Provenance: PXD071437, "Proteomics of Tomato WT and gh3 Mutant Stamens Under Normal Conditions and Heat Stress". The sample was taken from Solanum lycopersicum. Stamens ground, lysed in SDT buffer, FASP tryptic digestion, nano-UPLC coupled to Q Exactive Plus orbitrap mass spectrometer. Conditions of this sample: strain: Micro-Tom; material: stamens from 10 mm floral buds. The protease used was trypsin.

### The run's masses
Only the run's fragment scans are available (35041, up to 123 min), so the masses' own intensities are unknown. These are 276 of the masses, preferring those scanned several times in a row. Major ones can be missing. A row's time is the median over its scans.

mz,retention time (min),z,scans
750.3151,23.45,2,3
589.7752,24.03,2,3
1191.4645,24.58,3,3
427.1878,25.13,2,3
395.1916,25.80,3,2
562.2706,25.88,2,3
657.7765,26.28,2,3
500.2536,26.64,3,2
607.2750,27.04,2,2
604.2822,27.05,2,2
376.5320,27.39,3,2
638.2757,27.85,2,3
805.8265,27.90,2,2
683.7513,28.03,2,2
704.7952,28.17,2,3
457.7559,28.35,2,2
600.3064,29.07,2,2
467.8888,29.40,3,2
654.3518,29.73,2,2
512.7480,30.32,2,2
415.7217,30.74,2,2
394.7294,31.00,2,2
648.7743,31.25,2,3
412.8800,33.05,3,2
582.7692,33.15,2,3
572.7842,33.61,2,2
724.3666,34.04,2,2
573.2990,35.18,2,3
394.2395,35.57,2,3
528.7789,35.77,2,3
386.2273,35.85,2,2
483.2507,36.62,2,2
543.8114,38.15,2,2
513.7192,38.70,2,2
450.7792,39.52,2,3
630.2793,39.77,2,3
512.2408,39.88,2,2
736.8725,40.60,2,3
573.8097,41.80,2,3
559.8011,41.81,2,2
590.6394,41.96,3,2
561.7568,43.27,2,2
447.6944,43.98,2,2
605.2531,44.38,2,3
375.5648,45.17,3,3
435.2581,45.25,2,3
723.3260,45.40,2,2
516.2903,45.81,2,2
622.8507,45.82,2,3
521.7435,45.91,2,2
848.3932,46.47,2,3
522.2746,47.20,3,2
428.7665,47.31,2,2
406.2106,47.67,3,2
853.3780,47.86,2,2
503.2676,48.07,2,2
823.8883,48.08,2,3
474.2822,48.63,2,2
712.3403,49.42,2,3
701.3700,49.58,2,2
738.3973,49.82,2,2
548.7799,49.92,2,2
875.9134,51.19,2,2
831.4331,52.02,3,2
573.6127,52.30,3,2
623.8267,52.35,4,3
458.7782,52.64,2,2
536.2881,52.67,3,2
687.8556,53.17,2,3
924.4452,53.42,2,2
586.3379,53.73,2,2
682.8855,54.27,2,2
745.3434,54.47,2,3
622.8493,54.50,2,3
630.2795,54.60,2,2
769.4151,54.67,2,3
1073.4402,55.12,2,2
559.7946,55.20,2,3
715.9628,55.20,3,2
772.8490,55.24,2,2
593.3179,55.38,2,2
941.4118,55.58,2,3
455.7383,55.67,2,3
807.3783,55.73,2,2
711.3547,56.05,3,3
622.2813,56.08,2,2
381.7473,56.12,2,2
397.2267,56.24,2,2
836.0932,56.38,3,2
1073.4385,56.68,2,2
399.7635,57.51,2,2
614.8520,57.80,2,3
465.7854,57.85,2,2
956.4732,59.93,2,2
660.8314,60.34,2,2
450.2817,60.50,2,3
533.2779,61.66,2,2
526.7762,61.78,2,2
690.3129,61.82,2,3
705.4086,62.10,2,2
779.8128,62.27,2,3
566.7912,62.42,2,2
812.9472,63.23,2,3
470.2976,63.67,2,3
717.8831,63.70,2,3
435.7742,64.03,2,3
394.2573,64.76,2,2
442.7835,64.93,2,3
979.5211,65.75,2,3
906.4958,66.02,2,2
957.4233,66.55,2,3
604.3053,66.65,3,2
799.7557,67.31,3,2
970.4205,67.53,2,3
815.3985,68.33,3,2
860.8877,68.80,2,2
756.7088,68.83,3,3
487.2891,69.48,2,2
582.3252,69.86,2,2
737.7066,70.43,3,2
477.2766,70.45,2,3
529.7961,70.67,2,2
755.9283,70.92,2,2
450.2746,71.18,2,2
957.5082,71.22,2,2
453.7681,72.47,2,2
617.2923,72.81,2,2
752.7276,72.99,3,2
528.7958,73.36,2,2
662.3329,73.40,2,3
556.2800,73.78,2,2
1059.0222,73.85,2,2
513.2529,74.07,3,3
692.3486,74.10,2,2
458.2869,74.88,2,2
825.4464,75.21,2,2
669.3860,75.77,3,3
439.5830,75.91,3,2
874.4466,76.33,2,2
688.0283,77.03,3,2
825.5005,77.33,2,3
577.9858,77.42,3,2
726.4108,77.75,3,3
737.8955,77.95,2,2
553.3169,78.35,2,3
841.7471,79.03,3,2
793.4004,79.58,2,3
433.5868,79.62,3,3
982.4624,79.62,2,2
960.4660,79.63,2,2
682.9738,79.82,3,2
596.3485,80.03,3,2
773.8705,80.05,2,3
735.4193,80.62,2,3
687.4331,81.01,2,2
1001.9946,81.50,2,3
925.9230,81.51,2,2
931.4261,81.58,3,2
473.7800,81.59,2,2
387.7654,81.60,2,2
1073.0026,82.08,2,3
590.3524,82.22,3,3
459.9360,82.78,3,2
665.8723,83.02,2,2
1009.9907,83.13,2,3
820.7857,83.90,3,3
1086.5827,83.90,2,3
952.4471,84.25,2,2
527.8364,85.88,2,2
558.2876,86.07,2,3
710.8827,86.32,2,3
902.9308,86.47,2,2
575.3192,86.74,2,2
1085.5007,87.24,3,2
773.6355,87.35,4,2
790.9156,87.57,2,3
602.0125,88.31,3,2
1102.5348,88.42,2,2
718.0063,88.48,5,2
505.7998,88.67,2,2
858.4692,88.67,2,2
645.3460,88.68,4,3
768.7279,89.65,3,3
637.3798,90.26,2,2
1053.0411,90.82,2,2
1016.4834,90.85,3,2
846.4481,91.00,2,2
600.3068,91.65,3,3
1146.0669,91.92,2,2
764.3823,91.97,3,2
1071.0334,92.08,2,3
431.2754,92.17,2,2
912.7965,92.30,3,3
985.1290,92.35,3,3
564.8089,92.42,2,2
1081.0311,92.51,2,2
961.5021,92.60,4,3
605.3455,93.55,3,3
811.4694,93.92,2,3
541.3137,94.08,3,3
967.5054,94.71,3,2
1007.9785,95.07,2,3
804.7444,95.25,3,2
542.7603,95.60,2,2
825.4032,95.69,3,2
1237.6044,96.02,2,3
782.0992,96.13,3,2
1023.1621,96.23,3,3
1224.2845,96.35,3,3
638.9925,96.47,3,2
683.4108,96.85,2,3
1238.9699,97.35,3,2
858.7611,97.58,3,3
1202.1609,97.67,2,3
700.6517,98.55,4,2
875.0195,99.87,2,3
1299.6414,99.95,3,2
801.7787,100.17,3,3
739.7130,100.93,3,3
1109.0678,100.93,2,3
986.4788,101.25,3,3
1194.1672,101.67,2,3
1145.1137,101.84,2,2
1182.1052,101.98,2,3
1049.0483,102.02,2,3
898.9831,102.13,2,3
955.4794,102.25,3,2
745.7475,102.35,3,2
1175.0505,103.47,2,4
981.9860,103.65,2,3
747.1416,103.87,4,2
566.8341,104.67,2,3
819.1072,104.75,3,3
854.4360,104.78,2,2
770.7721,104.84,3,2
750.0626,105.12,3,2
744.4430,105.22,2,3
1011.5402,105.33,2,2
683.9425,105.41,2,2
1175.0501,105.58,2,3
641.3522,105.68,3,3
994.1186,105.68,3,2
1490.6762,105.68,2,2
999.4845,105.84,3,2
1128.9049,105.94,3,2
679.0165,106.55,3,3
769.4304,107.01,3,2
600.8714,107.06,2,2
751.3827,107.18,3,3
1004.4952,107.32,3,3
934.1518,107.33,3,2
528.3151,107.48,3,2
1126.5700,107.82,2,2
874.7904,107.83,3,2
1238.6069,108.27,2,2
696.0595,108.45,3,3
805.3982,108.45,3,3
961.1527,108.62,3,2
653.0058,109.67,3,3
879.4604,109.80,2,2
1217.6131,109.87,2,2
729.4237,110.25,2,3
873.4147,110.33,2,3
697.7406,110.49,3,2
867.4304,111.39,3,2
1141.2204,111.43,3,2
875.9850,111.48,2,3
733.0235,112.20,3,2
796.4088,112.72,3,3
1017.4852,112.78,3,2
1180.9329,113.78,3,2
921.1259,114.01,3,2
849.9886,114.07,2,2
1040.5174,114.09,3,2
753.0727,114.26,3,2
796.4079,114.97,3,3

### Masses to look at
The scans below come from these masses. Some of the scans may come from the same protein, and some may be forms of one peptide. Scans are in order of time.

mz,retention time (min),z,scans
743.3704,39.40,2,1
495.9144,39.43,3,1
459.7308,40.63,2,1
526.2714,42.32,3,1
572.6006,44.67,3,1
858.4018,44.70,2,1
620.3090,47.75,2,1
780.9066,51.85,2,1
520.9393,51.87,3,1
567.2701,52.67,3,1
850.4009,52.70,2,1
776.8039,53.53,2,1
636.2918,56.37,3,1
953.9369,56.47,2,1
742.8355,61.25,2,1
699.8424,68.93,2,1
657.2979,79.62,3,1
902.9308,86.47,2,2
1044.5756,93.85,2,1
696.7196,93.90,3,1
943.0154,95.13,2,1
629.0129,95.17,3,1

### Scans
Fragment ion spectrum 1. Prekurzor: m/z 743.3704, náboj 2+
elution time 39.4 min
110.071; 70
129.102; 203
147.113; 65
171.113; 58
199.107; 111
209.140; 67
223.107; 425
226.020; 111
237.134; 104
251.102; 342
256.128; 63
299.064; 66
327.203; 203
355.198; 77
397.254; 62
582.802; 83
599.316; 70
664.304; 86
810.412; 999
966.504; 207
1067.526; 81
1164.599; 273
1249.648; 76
Candidates:
#1 SYAPTGVPNSDHIK (very strong)
Source protein: Enoyl reductase (ER) domain-containing protein (LOC101244392, A0A3Q7HD58)
Assigned peaks: 110.07 [imm H], 129.10 [y1-18], 147.11 [y1], 171.11 [PT-28 internal], 199.11 [PT internal], 223.11 [a2], 251.10 [b2], 256.13 [PTG internal], 355.20 [PTGV internal], 397.25 [y3], 582.80 [y11^2], 599.32 [y5], 664.30 [PNSDHI internal], 810.41 [y7], 966.50 [y9], 1164.60 [y11]

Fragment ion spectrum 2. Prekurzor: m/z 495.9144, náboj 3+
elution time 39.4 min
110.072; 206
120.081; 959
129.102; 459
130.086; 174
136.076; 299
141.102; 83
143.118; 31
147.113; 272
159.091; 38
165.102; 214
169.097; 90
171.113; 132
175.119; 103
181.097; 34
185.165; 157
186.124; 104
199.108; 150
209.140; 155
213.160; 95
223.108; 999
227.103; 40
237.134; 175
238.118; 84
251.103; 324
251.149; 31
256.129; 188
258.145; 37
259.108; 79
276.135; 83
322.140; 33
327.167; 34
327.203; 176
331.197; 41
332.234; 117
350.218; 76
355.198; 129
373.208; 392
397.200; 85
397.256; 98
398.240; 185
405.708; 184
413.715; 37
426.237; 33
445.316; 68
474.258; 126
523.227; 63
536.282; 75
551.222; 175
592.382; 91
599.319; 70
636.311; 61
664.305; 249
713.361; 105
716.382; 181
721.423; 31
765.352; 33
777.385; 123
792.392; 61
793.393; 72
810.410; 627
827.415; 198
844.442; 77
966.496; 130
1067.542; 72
Same neutral mass as scan 1, at another charge and at about the same time. Recurring here: that scan's b2, y1, y3, y5, y7 and y9.
Candidates:
#1 SYAPTGVPNSDHIK (very strong)
Source protein: Enoyl reductase (ER) domain-containing protein (LOC101244392, A0A3Q7HD58)
Assigned peaks: 110.07 [imm H], 129.10 [y1-18], 130.09 [y1-17], 136.08 [imm Y], 147.11 [y1], 223.11 [a2], 238.12 [PTG-18 internal], 251.10 [b2], 256.13 [PTG internal], 258.15 [TGV internal], 322.14 [b3], 327.17 [APTG internal], 355.20 [PTGV internal], 397.20 [y7-17^2], 397.26 [y3], 405.71 [y7^2], 551.22 [PNSDH internal], 599.32 [y5], 664.31 [PNSDHI internal], 713.36 [y6], 792.39 [y7-18], 793.39 [y7-17], 810.41 [y7], 966.50 [y9], 1067.54 [y10]

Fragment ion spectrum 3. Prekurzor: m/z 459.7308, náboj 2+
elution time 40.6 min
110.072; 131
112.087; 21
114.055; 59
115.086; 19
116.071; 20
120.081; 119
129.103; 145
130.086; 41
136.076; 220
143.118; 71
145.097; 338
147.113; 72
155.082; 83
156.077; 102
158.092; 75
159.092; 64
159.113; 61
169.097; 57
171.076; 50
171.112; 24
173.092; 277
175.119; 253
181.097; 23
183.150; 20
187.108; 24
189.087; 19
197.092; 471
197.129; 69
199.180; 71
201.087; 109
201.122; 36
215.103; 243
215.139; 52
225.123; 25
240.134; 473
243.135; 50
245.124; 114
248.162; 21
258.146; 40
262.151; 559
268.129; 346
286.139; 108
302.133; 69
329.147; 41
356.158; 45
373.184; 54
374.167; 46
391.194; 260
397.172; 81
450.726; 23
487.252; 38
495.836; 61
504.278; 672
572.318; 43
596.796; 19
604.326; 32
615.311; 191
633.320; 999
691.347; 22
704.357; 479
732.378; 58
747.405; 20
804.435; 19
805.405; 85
Candidates:
#1 [Acetyl]-ATAELESR (very strong)
Source protein: Enoyl reductase (ER) domain-containing protein (LOC101244392, A0A3Q7HD58)
Assigned peaks: 112.09 [imm R-17], 114.06 [b1], 145.10 [TA-28 internal], 155.08 [TA-18 internal], 158.09 [y1-17], 173.09 [TA internal], 175.12 [y1], 187.11 [a2], 197.09 [b2-18], 201.09 [AE internal], 215.10 [b2], 215.14 [EL-28 internal], 225.12 [EL-18 internal], 243.14 [EL internal], 245.12 [y2-17], 258.15 [a3], 262.15 [y2], 268.13 [b3-18], 286.14 [b3], 302.13 [TAE internal], 373.18 [y3-18], 374.17 [y3-17], 391.19 [y3], 397.17 [b4-18], 450.73 [precursor-18^2], 487.25 [y4-17], 504.28 [y4], 615.31 [y5-18], 633.32 [y5], 704.36 [y6], 805.41 [y7]

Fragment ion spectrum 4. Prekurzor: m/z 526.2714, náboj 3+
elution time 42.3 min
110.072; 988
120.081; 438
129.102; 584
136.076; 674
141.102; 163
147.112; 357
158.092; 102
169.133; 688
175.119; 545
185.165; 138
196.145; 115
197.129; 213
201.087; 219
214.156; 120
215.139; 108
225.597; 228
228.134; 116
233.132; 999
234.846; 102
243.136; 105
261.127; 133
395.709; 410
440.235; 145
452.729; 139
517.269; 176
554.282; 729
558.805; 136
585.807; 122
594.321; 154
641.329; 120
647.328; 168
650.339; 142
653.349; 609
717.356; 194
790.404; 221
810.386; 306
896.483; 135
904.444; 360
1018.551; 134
Candidates:
#1 M[Oxidation]LEAVLNHVNHGAR (very strong)
Source protein: Enoyl reductase (ER) domain-containing protein (LOC101244392, A0A3Q7HD58)
Assigned peaks: 110.07 [imm H], 158.09 [y1-17], 175.12 [y1], 197.13 [b2-64], 201.09 [EA internal], 215.14 [LE-28 internal], 228.13 [LN internal], 233.13 [a2], 243.14 [LE internal], 261.13 [b2], 395.71 [y7^2], 440.24 [y4], 452.73 [y8^2], 554.28 [y5], 558.81 [y10^2], 585.81 [y11-17^2], 594.32 [y11^2], 650.34 [y12-17^2], 653.35 [y6], 790.40 [y7], 904.44 [y8]

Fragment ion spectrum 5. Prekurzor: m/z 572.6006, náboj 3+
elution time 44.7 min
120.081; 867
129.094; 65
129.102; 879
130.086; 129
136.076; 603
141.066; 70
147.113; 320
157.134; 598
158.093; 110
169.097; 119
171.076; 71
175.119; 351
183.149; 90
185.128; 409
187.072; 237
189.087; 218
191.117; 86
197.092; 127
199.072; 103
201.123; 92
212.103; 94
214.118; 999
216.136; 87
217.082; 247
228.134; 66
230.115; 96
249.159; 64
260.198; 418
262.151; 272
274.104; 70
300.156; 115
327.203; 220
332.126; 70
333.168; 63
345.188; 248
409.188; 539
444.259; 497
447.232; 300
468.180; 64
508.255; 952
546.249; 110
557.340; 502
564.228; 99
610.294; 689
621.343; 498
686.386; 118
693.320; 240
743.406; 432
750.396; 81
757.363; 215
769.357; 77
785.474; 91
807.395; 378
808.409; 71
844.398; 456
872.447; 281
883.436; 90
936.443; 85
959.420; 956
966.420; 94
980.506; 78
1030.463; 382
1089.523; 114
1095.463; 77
Candidates:
#1 SKDTNFSEGELVM[Oxidation]SR (moderate)
#2 SKDTNFSEGEIVM[Oxidation]SR (very weak)
I/L variants: identical fragment masses.
Source protein: Enoyl reductase (ER) domain-containing protein (LOC101244392, A0A3Q7HD58)
Assigned peaks for the first candidate: 120.08 [imm F], 158.09 [y1-17], 175.12 [y1], 216.14 [b2], 262.15 [y2], 274.10 [SEG internal], 300.16 [GEL internal], 345.19 [y3-64], 409.19 [y3], 444.26 [y4-64], 447.23 [LVM[Oxidation]S internal], 508.26 [y4], 546.25 [b5], 557.34 [y5-64], 621.34 [y5], 686.39 [y6-64], 693.32 [b6], 743.41 [y7-64], 750.40 [y6], 807.40 [y7], 872.45 [y8-64], 936.44 [y8], 966.42 [b9], 1095.46 [b10]

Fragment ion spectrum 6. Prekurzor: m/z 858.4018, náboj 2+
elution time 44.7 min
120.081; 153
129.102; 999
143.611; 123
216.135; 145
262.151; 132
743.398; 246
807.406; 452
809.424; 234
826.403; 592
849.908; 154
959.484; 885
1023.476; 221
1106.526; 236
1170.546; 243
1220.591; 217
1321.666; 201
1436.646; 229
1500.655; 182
Candidates:
#1 SKDTNFSEGELVM[Oxidation]SR (weak)
#2 SKDTNFSEGEIVM[Oxidation]SR (very weak)
I/L variants: identical fragment masses.
Source protein: Enoyl reductase (ER) domain-containing protein (LOC101244392, A0A3Q7HD58)
Assigned peaks for the first candidate: 120.08 [imm F], 216.14 [b2], 262.15 [y2], 807.41 [y7], 826.40 [precursor-64^2], 959.48 [y9-64], 1023.48 [y9], 1170.55 [y10], 1220.59 [y11-64], 1436.65 [b13-18], 1500.66 [y13]

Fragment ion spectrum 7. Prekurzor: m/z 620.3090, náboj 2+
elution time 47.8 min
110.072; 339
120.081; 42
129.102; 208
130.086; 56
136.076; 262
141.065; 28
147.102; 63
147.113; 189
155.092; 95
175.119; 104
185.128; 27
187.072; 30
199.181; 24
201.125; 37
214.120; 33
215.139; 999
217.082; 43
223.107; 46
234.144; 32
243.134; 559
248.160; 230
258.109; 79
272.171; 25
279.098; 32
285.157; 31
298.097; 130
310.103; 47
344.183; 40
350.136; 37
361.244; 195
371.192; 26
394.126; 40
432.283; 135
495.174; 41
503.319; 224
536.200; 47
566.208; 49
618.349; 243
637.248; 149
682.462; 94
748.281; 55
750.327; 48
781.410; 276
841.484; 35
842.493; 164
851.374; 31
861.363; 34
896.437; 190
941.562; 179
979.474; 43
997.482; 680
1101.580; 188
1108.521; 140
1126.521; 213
Candidates:
#1 IETDYDAALTK (very strong)
Source protein: Enoyl reductase (ER) domain-containing protein (LOC101244392, A0A3Q7HD58)
Assigned peaks: 129.10 [y1-18], 130.09 [y1-17], 136.08 [imm Y], 147.11 [y1], 185.13 [AL internal], 187.07 [DA internal], 215.14 [a2], 217.08 [TD internal], 243.13 [b2], 248.16 [y2], 258.11 [DAA internal], 279.10 [DY internal], 344.18 [b3], 350.14 [YDA internal], 361.24 [y3], 371.19 [DAAL internal], 394.13 [DYD internal], 432.28 [y4], 495.17 [TDYD internal], 503.32 [y5], 618.35 [y6], 781.41 [y7], 861.36 [b8-18], 896.44 [y8], 979.47 [y9-18], 997.48 [y9], 1108.52 [y10-18], 1126.52 [y10]

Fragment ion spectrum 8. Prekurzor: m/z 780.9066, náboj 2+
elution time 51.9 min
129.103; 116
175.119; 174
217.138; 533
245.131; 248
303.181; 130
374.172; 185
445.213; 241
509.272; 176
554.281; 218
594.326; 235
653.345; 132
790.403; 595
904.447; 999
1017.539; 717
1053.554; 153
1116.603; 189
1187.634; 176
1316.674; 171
Against scan 4, the neutral mass is about 15.99 Da lighter. Recurring here: scan 4's y1, y5, y6, y7, y8 and y11^2. Shifted by that mass: scan 4's b2 to 245.13.
Candidates:
#1 MLEAVLNHVNHGAR (very strong)
Source protein: Enoyl reductase (ER) domain-containing protein (LOC101244392, A0A3Q7HD58)
Assigned peaks: 175.12 [y1], 217.14 [a2], 245.13 [b2], 303.18 [y3], 374.17 [b3], 445.21 [b4], 509.27 [y9^2], 554.28 [y5], 594.33 [y11^2], 653.35 [y6], 790.40 [y7], 904.45 [y8], 1017.54 [y9], 1116.60 [y10], 1187.63 [y11], 1316.67 [y12]

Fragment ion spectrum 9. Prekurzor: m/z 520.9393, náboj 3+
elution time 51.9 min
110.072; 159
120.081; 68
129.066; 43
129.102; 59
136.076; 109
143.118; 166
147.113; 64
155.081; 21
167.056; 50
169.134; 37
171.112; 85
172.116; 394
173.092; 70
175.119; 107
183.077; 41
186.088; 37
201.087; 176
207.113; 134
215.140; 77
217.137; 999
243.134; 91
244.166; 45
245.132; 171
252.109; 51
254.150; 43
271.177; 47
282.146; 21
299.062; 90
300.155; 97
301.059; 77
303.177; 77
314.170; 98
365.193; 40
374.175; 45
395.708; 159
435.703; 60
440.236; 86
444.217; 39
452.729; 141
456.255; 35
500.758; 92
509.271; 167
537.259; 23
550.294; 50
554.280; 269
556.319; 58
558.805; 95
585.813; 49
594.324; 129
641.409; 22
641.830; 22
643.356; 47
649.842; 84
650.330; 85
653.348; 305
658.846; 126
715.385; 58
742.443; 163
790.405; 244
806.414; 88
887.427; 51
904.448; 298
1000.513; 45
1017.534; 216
The same neutral mass as scan 8, in a different charge state and at about the same time. Shared peaks include that scan's y3, y5, y6, y7, y8, y9, y9^2 and y11^2.
Candidates:
#1 MLEAVLNHVNHGAR (very strong)
Source protein: Enoyl reductase (ER) domain-containing protein (LOC101244392, A0A3Q7HD58)
Assigned peaks: 110.07 [imm H], 129.07 [GA internal], 143.12 [AV-28 internal], 171.11 [AV internal], 173.09 [EA-28 internal], 175.12 [y1], 183.08 [EA-18 internal], 201.09 [EA internal], 215.14 [LE-28 internal], 217.14 [a2], 243.13 [LE internal], 245.13 [b2], 252.11 [NH internal], 282.15 [EAV-18 internal], 300.16 [EAV internal], 303.18 [y3], 314.17 [LEA internal], 365.19 [LNH internal], 374.18 [b3], 395.71 [y7^2], 440.24 [y4], 444.22 [y8-17^2], 452.73 [y8^2], 500.76 [y9-17^2], 509.27 [y9^2], 537.26 [y5-17], 550.29 [y10-17^2], 554.28 [y5], 558.81 [y10^2], 585.81 [y11-17^2], 594.32 [y11^2], 649.84 [y12-18^2], 650.33 [y12-17^2], 653.35 [y6], 658.85 [y12^2], 715.39 [y13^2], 790.41 [y7], 887.43 [y8-17], 904.45 [y8], 1000.51 [y9-17], 1017.53 [y9]

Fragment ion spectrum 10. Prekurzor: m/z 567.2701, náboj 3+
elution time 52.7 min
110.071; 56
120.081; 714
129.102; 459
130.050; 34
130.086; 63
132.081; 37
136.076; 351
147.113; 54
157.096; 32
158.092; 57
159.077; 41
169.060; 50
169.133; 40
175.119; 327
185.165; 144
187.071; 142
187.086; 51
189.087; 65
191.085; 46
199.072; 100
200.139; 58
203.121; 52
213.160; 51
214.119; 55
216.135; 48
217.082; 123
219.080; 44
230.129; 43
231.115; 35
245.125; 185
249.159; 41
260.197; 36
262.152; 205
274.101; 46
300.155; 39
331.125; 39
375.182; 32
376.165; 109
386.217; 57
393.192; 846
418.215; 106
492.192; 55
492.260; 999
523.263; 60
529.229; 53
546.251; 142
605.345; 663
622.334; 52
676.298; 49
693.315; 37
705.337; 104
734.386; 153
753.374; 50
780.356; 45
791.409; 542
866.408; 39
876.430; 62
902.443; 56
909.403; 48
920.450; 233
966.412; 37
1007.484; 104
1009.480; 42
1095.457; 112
Candidates:
#1 SKDTNFSEGELVMSR (moderate)
#2 SKDTNFSEGEIVMSR (very weak)
I/L variants: identical fragment masses.
Source protein: Enoyl reductase (ER) domain-containing protein (LOC101244392, A0A3Q7HD58)
Assigned peaks for the first candidate: 120.08 [imm F], 158.09 [y1-17], 159.08 [EG-28 internal], 169.06 [EG-18 internal], 175.12 [y1], 185.17 [LV-28 internal], 187.07 [EG internal], 189.09 [DT-28 internal], 191.09 [MS-28 internal], 199.07 [DT-18 internal], 203.12 [VM-28 internal], 213.16 [LV internal], 216.14 [b2], 217.08 [DT internal], 219.08 [MS internal], 231.12 [VM internal], 245.13 [y2-17], 262.15 [y2], 274.10 [SEG internal], 300.16 [GEL internal], 331.13 [DTN internal], 375.18 [y3-18], 376.17 [y3-17], 393.19 [y3], 492.26 [y4], 529.23 [b5-17], 546.25 [b5], 605.35 [y5], 676.30 [b6-17], 693.32 [b6], 734.39 [y6], 780.36 [b7], 791.41 [y7], 902.44 [y8-18], 909.40 [b8], 920.45 [y8], 966.41 [b9], 1007.48 [y9], 1095.46 [b10]

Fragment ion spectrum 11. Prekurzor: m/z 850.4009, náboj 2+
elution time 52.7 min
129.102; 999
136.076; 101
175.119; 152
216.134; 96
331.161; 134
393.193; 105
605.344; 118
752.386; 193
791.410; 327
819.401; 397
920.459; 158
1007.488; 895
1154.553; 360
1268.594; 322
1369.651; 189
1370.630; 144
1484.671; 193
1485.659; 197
Candidates:
#1 SKDTNFSEGELVMSR (moderate)
#2 SKDTNFSEGEIVMSR (very weak)
I/L variants: identical fragment masses.
Source protein: Enoyl reductase (ER) domain-containing protein (LOC101244392, A0A3Q7HD58)
Assigned peaks for the first candidate: 175.12 [y1], 216.13 [b2], 331.16 [b3], 393.19 [y3], 605.34 [y5], 791.41 [y7], 920.46 [y8], 1007.49 [y9], 1154.55 [y10], 1268.59 [y11], 1369.65 [y12], 1484.67 [y13]

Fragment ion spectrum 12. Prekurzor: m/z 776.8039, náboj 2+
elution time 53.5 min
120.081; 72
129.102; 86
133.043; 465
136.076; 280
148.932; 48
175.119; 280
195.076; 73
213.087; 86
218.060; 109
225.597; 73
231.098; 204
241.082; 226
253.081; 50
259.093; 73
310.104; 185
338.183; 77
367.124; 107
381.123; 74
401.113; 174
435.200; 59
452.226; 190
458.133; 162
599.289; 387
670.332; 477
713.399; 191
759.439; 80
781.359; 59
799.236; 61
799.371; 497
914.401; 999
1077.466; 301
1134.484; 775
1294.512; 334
Candidates:
#1 EEC[Carbamidomethyl]GYDEAFNYR (very strong)
Source protein: Enoyl reductase (ER) domain-containing protein (LOC101244392, A0A3Q7HD58)
Assigned peaks: 120.08 [imm F], 133.04 [imm C(cam)], 136.08 [imm Y], 175.12 [y1], 218.06 [C[Carbamidomethyl]G internal], 231.10 [a2], 241.08 [b2-18], 259.09 [b2], 338.18 [y2], 381.12 [C[Carbamidomethyl]GY internal], 401.11 [b3-18], 435.20 [y3-17], 452.23 [y3], 458.13 [b4-18], 599.29 [y4], 670.33 [y5], 781.36 [y6-18], 799.37 [y6], 914.40 [y7], 1077.47 [y8], 1134.48 [y9], 1294.51 [y10]

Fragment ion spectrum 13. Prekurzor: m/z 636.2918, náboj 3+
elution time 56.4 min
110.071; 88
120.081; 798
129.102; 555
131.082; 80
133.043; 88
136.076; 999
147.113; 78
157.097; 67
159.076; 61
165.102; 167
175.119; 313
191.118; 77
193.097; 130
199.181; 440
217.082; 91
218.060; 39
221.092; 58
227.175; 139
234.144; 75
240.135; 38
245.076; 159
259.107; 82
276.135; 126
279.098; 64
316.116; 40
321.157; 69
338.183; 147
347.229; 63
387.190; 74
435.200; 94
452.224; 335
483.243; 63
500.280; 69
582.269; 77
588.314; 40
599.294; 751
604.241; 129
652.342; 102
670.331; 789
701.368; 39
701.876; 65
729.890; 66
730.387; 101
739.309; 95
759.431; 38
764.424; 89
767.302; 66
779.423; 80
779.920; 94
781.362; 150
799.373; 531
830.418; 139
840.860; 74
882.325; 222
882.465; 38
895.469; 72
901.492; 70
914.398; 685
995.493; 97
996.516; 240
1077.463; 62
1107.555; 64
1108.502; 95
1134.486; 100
Relative to scan 12, this peptide measures about 354.26 Da heavier. Recurring here: scan 12's y2, y3, y4, y5, y6, y7, y8 and y9.
Candidates:
#1 LLKEEC[Carbamidomethyl]GYDEAFNYR (very strong)
Source protein: Enoyl reductase (ER) domain-containing protein (LOC101244392, A0A3Q7HD58)
Assigned peaks: 120.08 [imm F], 133.04 [imm C(cam)], 136.08 [imm Y], 175.12 [y1], 193.10 [GY-28 internal], 199.18 [a2], 217.08 [DE-28 internal], 218.06 [C[Carbamidomethyl]G internal], 221.09 [GY internal], 227.18 [b2], 234.14 [b4-17^2], 245.08 [DE internal], 279.10 [YD internal], 316.12 [DEA internal], 321.16 [y2-17], 338.18 [y2], 387.19 [KEE internal], 435.20 [y3-17], 452.22 [y3], 582.27 [y4-17], 599.29 [y4], 670.33 [y5], 781.36 [y6-18], 799.37 [y6], 830.42 [b7], 840.86 [y13^2], 914.40 [y7], 1077.46 [y8], 1108.50 [b9], 1134.49 [y9]

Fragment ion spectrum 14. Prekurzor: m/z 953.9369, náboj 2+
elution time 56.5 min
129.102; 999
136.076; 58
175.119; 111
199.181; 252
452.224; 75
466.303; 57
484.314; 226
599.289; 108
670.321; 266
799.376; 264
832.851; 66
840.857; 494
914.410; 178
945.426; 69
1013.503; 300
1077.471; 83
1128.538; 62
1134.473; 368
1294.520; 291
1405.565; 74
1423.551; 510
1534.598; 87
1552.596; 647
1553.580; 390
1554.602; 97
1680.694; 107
Same neutral mass as scan 13, in a different charge state and at about the same time. Recurring here: scan 13's y3, y4, y5, y6, y7, y8, y9 and y13^2.
Candidates:
#1 LLKEEC[Carbamidomethyl]GYDEAFNYR (very strong)
Source protein: Enoyl reductase (ER) domain-containing protein (LOC101244392, A0A3Q7HD58)
Assigned peaks: 136.08 [imm Y], 175.12 [y1], 199.18 [a2], 452.22 [y3], 466.30 [b4-18], 484.31 [b4], 599.29 [y4], 670.32 [y5], 799.38 [y6], 840.86 [y13^2], 914.41 [y7], 945.43 [precursor-17^2], 1077.47 [y8], 1134.47 [y9], 1294.52 [y10], 1405.57 [y11-18], 1423.55 [y11], 1534.60 [y12-18], 1552.60 [y12], 1680.69 [y13]

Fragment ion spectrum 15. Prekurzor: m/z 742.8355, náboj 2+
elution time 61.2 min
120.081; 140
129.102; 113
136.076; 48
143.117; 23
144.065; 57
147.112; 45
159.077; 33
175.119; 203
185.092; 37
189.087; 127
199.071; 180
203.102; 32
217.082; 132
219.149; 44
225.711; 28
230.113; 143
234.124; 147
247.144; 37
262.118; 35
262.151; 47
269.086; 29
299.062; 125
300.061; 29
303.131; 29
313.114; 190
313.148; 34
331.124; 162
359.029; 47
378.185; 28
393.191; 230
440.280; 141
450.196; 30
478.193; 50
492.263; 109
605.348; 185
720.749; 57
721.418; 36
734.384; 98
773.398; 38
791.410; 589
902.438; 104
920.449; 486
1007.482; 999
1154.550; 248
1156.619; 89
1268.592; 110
Candidates:
#1 DTNFSEGELVMSR (moderate)
#2 DTNFSEGEIVMSR (very weak)
I/L variants: identical fragment masses.
Source protein: Enoyl reductase (ER) domain-containing protein (LOC101244392, A0A3Q7HD58)
Assigned peaks for the first candidate: 120.08 [imm F], 175.12 [y1], 189.09 [a2], 199.07 [b2-18], 217.08 [b2], 234.12 [NF-28 internal], 262.12 [NF internal], 262.15 [y2], 303.13 [a3], 313.11 [b3-18], 331.12 [b3], 393.19 [y3], 450.20 [a4], 478.19 [b4], 492.26 [y4], 605.35 [y5], 734.38 [y6], 773.40 [y7-18], 791.41 [y7], 902.44 [y8-18], 920.45 [y8], 1007.48 [y9], 1154.55 [y10], 1268.59 [y11]

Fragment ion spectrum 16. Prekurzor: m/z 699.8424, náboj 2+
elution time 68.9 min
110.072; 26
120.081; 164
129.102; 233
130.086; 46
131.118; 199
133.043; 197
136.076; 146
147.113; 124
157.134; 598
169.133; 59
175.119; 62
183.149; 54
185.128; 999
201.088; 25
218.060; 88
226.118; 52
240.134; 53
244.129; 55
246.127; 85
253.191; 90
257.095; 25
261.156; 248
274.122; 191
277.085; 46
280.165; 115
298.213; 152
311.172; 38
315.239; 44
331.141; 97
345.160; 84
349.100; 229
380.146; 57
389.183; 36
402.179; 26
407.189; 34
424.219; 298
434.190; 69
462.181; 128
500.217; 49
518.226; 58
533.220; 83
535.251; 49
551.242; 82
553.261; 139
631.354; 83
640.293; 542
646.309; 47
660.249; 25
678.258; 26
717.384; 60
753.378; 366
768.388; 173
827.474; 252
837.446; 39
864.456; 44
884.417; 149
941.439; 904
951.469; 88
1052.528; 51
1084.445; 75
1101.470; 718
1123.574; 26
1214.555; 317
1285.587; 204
Candidates:
#1 IALC[Carbamidomethyl]GMISEYNK (very strong)
Source protein: Enoyl reductase (ER) domain-containing protein (LOC101244392, A0A3Q7HD58)
Assigned peaks: 129.10 [y1-18], 130.09 [y1-17], 133.04 [imm C(cam)], 136.08 [imm Y], 147.11 [y1], 157.13 [a2], 185.13 [b2], 218.06 [C[Carbamidomethyl]G internal], 244.13 [y2-17], 246.13 [LC[Carbamidomethyl]-28 internal], 261.16 [y2], 274.12 [LC[Carbamidomethyl] internal], 298.21 [b3], 331.14 [LC[Carbamidomethyl]G internal], 345.16 [ALC[Carbamidomethyl] internal], 349.10 [C[Carbamidomethyl]GM internal], 380.15 [SEY internal], 389.18 [GMIS internal], 402.18 [ALC[Carbamidomethyl]G internal], 407.19 [y3-17], 424.22 [y3], 462.18 [LC[Carbamidomethyl]GM internal], 535.25 [y4-18], 551.24 [y9^2], 553.26 [y4], 640.29 [y5], 646.31 [b6], 753.38 [y6], 884.42 [y7], 941.44 [y8], 1084.45 [y9-17], 1101.47 [y9], 1214.56 [y10], 1285.59 [y11]

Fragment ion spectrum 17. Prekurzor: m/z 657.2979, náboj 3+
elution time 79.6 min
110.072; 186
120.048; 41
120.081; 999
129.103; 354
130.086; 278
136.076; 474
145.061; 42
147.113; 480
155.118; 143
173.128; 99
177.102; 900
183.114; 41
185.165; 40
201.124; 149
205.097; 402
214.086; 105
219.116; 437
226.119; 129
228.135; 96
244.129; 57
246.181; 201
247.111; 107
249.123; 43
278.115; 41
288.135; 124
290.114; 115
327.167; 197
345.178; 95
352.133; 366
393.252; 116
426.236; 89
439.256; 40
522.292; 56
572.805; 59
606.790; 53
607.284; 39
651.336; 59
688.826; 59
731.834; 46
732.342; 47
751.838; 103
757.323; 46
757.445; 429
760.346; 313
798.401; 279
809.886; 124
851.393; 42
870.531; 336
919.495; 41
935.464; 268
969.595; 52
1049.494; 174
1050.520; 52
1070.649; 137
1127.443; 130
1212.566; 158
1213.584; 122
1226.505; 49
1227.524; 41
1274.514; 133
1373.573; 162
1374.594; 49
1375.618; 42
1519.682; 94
Candidates:
#1 GFM[Oxidation]VGSYYNHFEEFVK (very strong)
Source protein: Enoyl reductase (ER) domain-containing protein (LOC101244392, A0A3Q7HD58)
Assigned peaks: 110.07 [imm H], 120.08 [imm F], 129.10 [y1-18], 130.09 [y1-17], 136.08 [imm Y], 145.06 [GS internal], 147.11 [y1], 177.10 [a2], 205.10 [b2], 219.12 [M[Oxidation]V-28 internal], 226.12 [VGS-18 internal], 244.13 [VGS internal], 246.18 [y2], 247.11 [M[Oxidation]V internal], 278.12 [YN internal], 288.14 [b3-64], 352.13 [b3], 393.25 [y3], 522.29 [y4], 606.79 [y9^2], 651.34 [y5], 731.83 [y11^2], 751.84 [y12-17^2], 760.35 [y12^2], 798.40 [y6], 809.89 [y13^2], 935.46 [y7], 1049.49 [y8], 1212.57 [y9], 1375.62 [y10], 1519.68 [y12]

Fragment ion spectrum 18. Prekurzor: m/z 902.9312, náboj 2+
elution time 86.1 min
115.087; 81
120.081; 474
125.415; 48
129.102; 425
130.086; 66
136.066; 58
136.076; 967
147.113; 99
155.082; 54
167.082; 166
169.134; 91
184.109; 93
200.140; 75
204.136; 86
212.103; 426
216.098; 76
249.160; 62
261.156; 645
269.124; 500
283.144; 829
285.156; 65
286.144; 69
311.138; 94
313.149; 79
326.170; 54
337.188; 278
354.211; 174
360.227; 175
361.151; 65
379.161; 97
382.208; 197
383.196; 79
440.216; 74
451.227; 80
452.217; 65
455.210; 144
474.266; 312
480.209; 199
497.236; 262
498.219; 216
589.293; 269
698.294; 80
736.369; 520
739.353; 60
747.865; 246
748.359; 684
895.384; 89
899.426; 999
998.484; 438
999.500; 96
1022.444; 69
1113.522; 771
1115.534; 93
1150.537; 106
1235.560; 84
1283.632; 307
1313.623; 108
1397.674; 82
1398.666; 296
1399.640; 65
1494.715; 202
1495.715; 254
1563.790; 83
Candidates:
#1 YFPNGIDVYFDNVGGK (very strong)
Source protein: Enoyl reductase (ER) domain-containing protein (LOC101244392, A0A3Q7HD58)
Assigned peaks: 120.08 [imm F], 129.10 [y1-18], 130.09 [y1-17], 136.08 [imm Y], 147.11 [y1], 184.11 [PN-28 internal], 204.14 [y2], 212.10 [PN internal], 261.16 [y3], 269.12 [PNG internal], 283.14 [a2], 285.16 [NGI internal], 311.14 [b2], 360.23 [y4], 382.21 [PNGI internal], 474.27 [y5], 497.24 [PNGID internal], 589.29 [y6], 736.37 [y7], 739.35 [y14-17^2], 747.87 [y14^2], 899.43 [y8], 998.48 [y9], 1113.52 [y10], 1283.63 [y12], 1397.67 [y13], 1494.72 [y14], 1495.72 [y14 13C]

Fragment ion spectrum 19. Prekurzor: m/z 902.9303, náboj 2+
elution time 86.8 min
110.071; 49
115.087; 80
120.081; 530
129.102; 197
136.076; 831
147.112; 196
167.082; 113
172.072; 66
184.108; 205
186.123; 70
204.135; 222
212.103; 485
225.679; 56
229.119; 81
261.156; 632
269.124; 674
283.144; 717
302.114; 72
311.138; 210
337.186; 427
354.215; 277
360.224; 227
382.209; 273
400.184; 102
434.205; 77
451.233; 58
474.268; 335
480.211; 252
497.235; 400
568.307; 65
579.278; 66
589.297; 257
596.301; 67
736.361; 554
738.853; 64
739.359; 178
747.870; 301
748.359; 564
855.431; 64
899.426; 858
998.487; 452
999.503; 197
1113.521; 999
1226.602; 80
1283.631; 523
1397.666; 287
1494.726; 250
Same precursor as scan 18. Shared peaks include scan 18's y7, y8, y9, y10, y12, y13, y14 and y14^2.
Candidates:
#1 YFPNGIDVYFDNVGGK (very strong)
Source protein: Enoyl reductase (ER) domain-containing protein (LOC101244392, A0A3Q7HD58)
Assigned peaks: 120.08 [imm F], 129.10 [y1-18], 136.08 [imm Y], 147.11 [y1], 172.07 [NG internal], 184.11 [PN-28 internal], 186.12 [y2-18], 204.14 [y2], 212.10 [PN internal], 229.12 [ID internal], 261.16 [y3], 269.12 [PNG internal], 283.14 [a2], 311.14 [b2], 360.22 [y4], 382.21 [PNGI internal], 400.18 [NGID internal], 474.27 [y5], 497.24 [PNGID internal], 589.30 [y6], 596.30 [PNGIDV internal], 736.36 [y7], 738.85 [y14-18^2], 739.36 [y14-17^2], 747.87 [y14^2], 899.43 [y8], 998.49 [y9], 1113.52 [y10], 1226.60 [y11], 1283.63 [y12], 1397.67 [y13], 1494.73 [y14]

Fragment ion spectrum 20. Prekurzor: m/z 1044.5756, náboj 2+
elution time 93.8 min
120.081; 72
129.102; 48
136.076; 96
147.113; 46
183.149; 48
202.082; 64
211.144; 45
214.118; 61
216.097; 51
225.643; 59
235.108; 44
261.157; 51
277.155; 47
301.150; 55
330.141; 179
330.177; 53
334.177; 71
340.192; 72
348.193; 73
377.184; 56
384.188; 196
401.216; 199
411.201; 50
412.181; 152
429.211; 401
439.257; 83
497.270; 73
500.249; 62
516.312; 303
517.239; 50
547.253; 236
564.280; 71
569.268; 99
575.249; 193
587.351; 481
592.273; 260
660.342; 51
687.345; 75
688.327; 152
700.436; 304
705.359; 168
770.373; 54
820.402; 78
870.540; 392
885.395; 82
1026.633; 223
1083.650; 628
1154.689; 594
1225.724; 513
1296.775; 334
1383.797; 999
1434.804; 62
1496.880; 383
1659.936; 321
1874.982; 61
Candidates:
#1 AGSNVYISAAAGGVGIIAGQLAK (very strong)
Source protein: Enoyl reductase (ER) domain-containing protein (LOC101244392, A0A3Q7HD58)
Assigned peaks: 129.10 [y1-18], 136.08 [imm Y], 147.11 [y1], 202.08 [SN internal], 214.12 [NV internal], 216.10 [b3], 277.16 [YI internal], 301.15 [SNV internal], 330.14 [b4], 377.18 [NVY internal], 401.22 [a5], 411.20 [b5-18], 412.18 [b5-17], 429.21 [b5], 516.31 [y5], 564.28 [a6], 575.25 [b6-17], 587.35 [y6], 592.27 [b6], 687.35 [b7-18], 688.33 [b7-17], 700.44 [y7], 705.36 [b7], 870.54 [y9], 1026.63 [y11], 1083.65 [y12], 1154.69 [y13], 1225.72 [y14], 1296.78 [y15], 1383.80 [y16], 1496.88 [y17], 1659.94 [y18]

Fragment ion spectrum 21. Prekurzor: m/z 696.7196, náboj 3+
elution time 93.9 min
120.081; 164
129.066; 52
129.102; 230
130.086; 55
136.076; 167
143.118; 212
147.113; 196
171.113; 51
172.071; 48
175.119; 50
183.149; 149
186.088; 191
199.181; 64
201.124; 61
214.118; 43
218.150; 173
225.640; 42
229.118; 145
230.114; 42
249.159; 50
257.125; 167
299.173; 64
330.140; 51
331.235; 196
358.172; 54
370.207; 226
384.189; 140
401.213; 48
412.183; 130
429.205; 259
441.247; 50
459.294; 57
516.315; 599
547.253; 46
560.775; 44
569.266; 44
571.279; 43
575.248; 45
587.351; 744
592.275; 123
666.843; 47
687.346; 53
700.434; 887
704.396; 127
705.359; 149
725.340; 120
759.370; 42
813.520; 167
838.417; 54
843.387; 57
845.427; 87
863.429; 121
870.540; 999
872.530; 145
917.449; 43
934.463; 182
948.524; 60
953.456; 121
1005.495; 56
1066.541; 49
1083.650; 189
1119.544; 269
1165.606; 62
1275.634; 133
The same neutral mass as scan 20, in a different charge state and at about the same time. Recurring here: scan 20's b6, b7, y1, y5, y6, y7, y9 and y12.
Candidates:
#1 AGSNVYISAAAGGVGIIAGQLAK (very strong)
Source protein: Enoyl reductase (ER) domain-containing protein (LOC101244392, A0A3Q7HD58)
Assigned peaks: 129.07 [b2], 129.10 [y1-18], 130.09 [y1-17], 136.08 [imm Y], 143.12 [GI-28 internal], 147.11 [y1], 171.11 [GI internal], 186.09 [GQ internal], 201.12 [y2-17], 214.12 [NV internal], 218.15 [y2], 230.11 [SAA internal], 257.13 [AGQ internal], 299.17 [GQL internal], 330.14 [b4], 331.24 [y3], 358.17 [GSNV internal], 370.21 [IAGQ internal], 401.21 [a5], 412.18 [b5-17], 429.21 [b5], 459.29 [y4], 516.32 [y5], 575.25 [b6-17], 587.35 [y6], 592.28 [b6], 687.35 [b7-18], 700.43 [y7], 705.36 [b7], 813.52 [y8], 863.43 [b9], 870.54 [y9], 934.46 [b10], 1005.50 [b11], 1083.65 [y12], 1119.54 [b13], 1275.63 [b15]

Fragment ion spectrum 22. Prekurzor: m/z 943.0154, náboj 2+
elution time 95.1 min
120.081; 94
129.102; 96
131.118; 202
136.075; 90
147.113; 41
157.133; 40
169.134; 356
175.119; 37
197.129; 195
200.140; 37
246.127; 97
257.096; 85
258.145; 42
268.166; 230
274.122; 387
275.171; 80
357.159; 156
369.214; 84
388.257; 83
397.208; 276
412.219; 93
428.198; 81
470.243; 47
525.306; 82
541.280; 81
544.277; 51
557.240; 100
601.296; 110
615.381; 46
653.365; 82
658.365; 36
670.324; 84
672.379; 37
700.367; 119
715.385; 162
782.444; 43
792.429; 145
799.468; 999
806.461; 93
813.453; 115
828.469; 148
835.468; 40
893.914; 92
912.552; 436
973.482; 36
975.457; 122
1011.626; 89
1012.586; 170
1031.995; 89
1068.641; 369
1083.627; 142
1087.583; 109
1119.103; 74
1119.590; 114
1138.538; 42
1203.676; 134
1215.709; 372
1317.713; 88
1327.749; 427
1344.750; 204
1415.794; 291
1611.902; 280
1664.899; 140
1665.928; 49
Candidates:
#1 IC[Carbamidomethyl]PVAEFGVLPSNLLQK (very strong)
Source protein: Enoyl reductase (ER) domain-containing protein (LOC101244392, A0A3Q7HD58)
Assigned peaks: 120.08 [imm F], 129.10 [y1-18], 147.11 [y1], 169.13 [PV-28 internal], 197.13 [PV internal], 246.13 [a2], 258.15 [y2-17], 268.17 [PVA internal], 274.12 [b2], 275.17 [y2], 357.16 [C[Carbamidomethyl]PV internal], 388.26 [y3], 397.21 [PVAE internal], 412.22 [LPSN internal], 428.20 [C[Carbamidomethyl]PVA internal], 470.24 [b4], 525.31 [PSNLL internal], 541.28 [b5], 544.28 [PVAEF internal], 601.30 [PVAEFG internal], 615.38 [y5], 653.37 [PSNLLQ internal], 670.32 [b6], 782.44 [y7-17], 799.47 [y7], 806.46 [y15^2], 912.55 [y8], 973.48 [b9], 1011.63 [y9], 1068.64 [y10], 1215.71 [y11], 1344.75 [y12], 1415.79 [y13], 1611.90 [y15]

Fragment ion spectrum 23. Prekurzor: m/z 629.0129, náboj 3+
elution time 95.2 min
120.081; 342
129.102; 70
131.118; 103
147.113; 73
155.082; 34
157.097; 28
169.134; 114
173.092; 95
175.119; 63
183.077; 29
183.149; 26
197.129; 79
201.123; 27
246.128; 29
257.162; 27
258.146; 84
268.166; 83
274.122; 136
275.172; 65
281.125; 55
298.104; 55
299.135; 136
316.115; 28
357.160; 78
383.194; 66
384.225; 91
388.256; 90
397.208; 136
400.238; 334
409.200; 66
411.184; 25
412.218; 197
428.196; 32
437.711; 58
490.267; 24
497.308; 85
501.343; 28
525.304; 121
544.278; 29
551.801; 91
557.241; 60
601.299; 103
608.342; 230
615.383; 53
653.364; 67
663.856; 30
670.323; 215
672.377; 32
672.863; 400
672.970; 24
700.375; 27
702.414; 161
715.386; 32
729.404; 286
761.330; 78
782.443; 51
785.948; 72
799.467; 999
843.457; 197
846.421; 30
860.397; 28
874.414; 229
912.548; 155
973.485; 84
The same neutral mass as scan 22, in a different charge state and at about the same time. Recurring here: that scan's b6, b9, y1, y2, y3, y5, y7 and y8.
Candidates:
#1 IC[Carbamidomethyl]PVAEFGVLPSNLLQK (very strong)
Source protein: Enoyl reductase (ER) domain-containing protein (LOC101244392, A0A3Q7HD58)
Assigned peaks: 120.08 [imm F], 129.10 [y1-18], 147.11 [y1], 157.10 [GV internal], 169.13 [PV-28 internal], 197.13 [PV internal], 246.13 [a2], 257.16 [y2-18], 258.15 [y2-17], 268.17 [PVA internal], 274.12 [b2], 275.17 [y2], 281.13 [PSN-18 internal], 299.14 [PSN internal], 357.16 [C[Carbamidomethyl]PV internal], 388.26 [y3], 397.21 [PVAE internal], 400.24 [y7^2], 412.22 [LPSN internal], 428.20 [C[Carbamidomethyl]PVA internal], 497.31 [y9-18^2], 501.34 [y4], 525.30 [PSNLL internal], 544.28 [PVAEF internal], 601.30 [PVAEFG internal], 615.38 [y5], 653.36 [PSNLLQ internal], 670.32 [b6], 702.41 [y6], 782.44 [y7-17], 799.47 [y7], 846.42 [a8], 874.41 [b8], 912.55 [y8], 973.49 [b9]

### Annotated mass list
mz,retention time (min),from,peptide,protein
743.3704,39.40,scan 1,SYAPTGVPNSDHIK,Enoyl reductase (ER) domain-containing protein (A0A3Q7HD58)
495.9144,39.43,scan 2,SYAPTGVPNSDHIK,Enoyl reductase (ER) domain-containing protein (A0A3Q7HD58)
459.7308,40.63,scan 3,[Acetyl]-ATAELESR,Enoyl reductase (ER) domain-containing protein (A0A3Q7HD58)
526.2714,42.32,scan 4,M[Oxidation]LEAVLNHVNHGAR,Enoyl reductase (ER) domain-containing protein (A0A3Q7HD58)
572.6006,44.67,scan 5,SKDTNFSEGELVM[Oxidation]SR (I or L uncertain),Enoyl reductase (ER) domain-containing protein (A0A3Q7HD58)
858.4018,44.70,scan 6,SKDTNFSEGELVM[Oxidation]SR (I or L uncertain),Enoyl reductase (ER) domain-containing protein (A0A3Q7HD58)
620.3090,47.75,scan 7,IETDYDAALTK,Enoyl reductase (ER) domain-containing protein (A0A3Q7HD58)
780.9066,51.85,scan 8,MLEAVLNHVNHGAR,Enoyl reductase (ER) domain-containing protein (A0A3Q7HD58)
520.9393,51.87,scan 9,MLEAVLNHVNHGAR,Enoyl reductase (ER) domain-containing protein (A0A3Q7HD58)
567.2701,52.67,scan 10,SKDTNFSEGELVMSR (I or L uncertain),Enoyl reductase (ER) domain-containing protein (A0A3Q7HD58)
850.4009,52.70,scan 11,SKDTNFSEGELVMSR (I or L uncertain),Enoyl reductase (ER) domain-containing protein (A0A3Q7HD58)
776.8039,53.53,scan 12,EEC[Carbamidomethyl]GYDEAFNYR,Enoyl reductase (ER) domain-containing protein (A0A3Q7HD58)
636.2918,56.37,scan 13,LLKEEC[Carbamidomethyl]GYDEAFNYR,Enoyl reductase (ER) domain-containing protein (A0A3Q7HD58)
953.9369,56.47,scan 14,LLKEEC[Carbamidomethyl]GYDEAFNYR,Enoyl reductase (ER) domain-containing protein (A0A3Q7HD58)
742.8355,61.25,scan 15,DTNFSEGELVMSR (I or L uncertain),Enoyl reductase (ER) domain-containing protein (A0A3Q7HD58)
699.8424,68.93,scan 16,IALC[Carbamidomethyl]GMISEYNK,Enoyl reductase (ER) domain-containing protein (A0A3Q7HD58)
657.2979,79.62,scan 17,GFM[Oxidation]VGSYYNHFEEFVK,Enoyl reductase (ER) domain-containing protein (A0A3Q7HD58)
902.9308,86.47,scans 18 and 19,YFPNGIDVYFDNVGGK,Enoyl reductase (ER) domain-containing protein (A0A3Q7HD58)
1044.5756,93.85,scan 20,AGSNVYISAAAGGVGIIAGQLAK,Enoyl reductase (ER) domain-containing protein (A0A3Q7HD58)
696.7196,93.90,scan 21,AGSNVYISAAAGGVGIIAGQLAK,Enoyl reductase (ER) domain-containing protein (A0A3Q7HD58)
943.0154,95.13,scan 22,IC[Carbamidomethyl]PVAEFGVLPSNLLQK,Enoyl reductase (ER) domain-containing protein (A0A3Q7HD58)
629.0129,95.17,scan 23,IC[Carbamidomethyl]PVAEFGVLPSNLLQK,Enoyl reductase (ER) domain-containing protein (A0A3Q7HD58)

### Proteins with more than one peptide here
- Scans 1, 2, 3, 4, 5, 6, 7, 8, 9, 10, 11, 12, 13, 14, 15, 16, 17, 18, 19, 20, 21, 22 and 23: 13 peptides of Enoyl reductase (ER) domain-containing protein (LOC101244392, A0A3Q7HD58). These scans cover residues 2-9, 15-28, 87-118, 153-175, 193-260 and 283-298 of its 344 residues.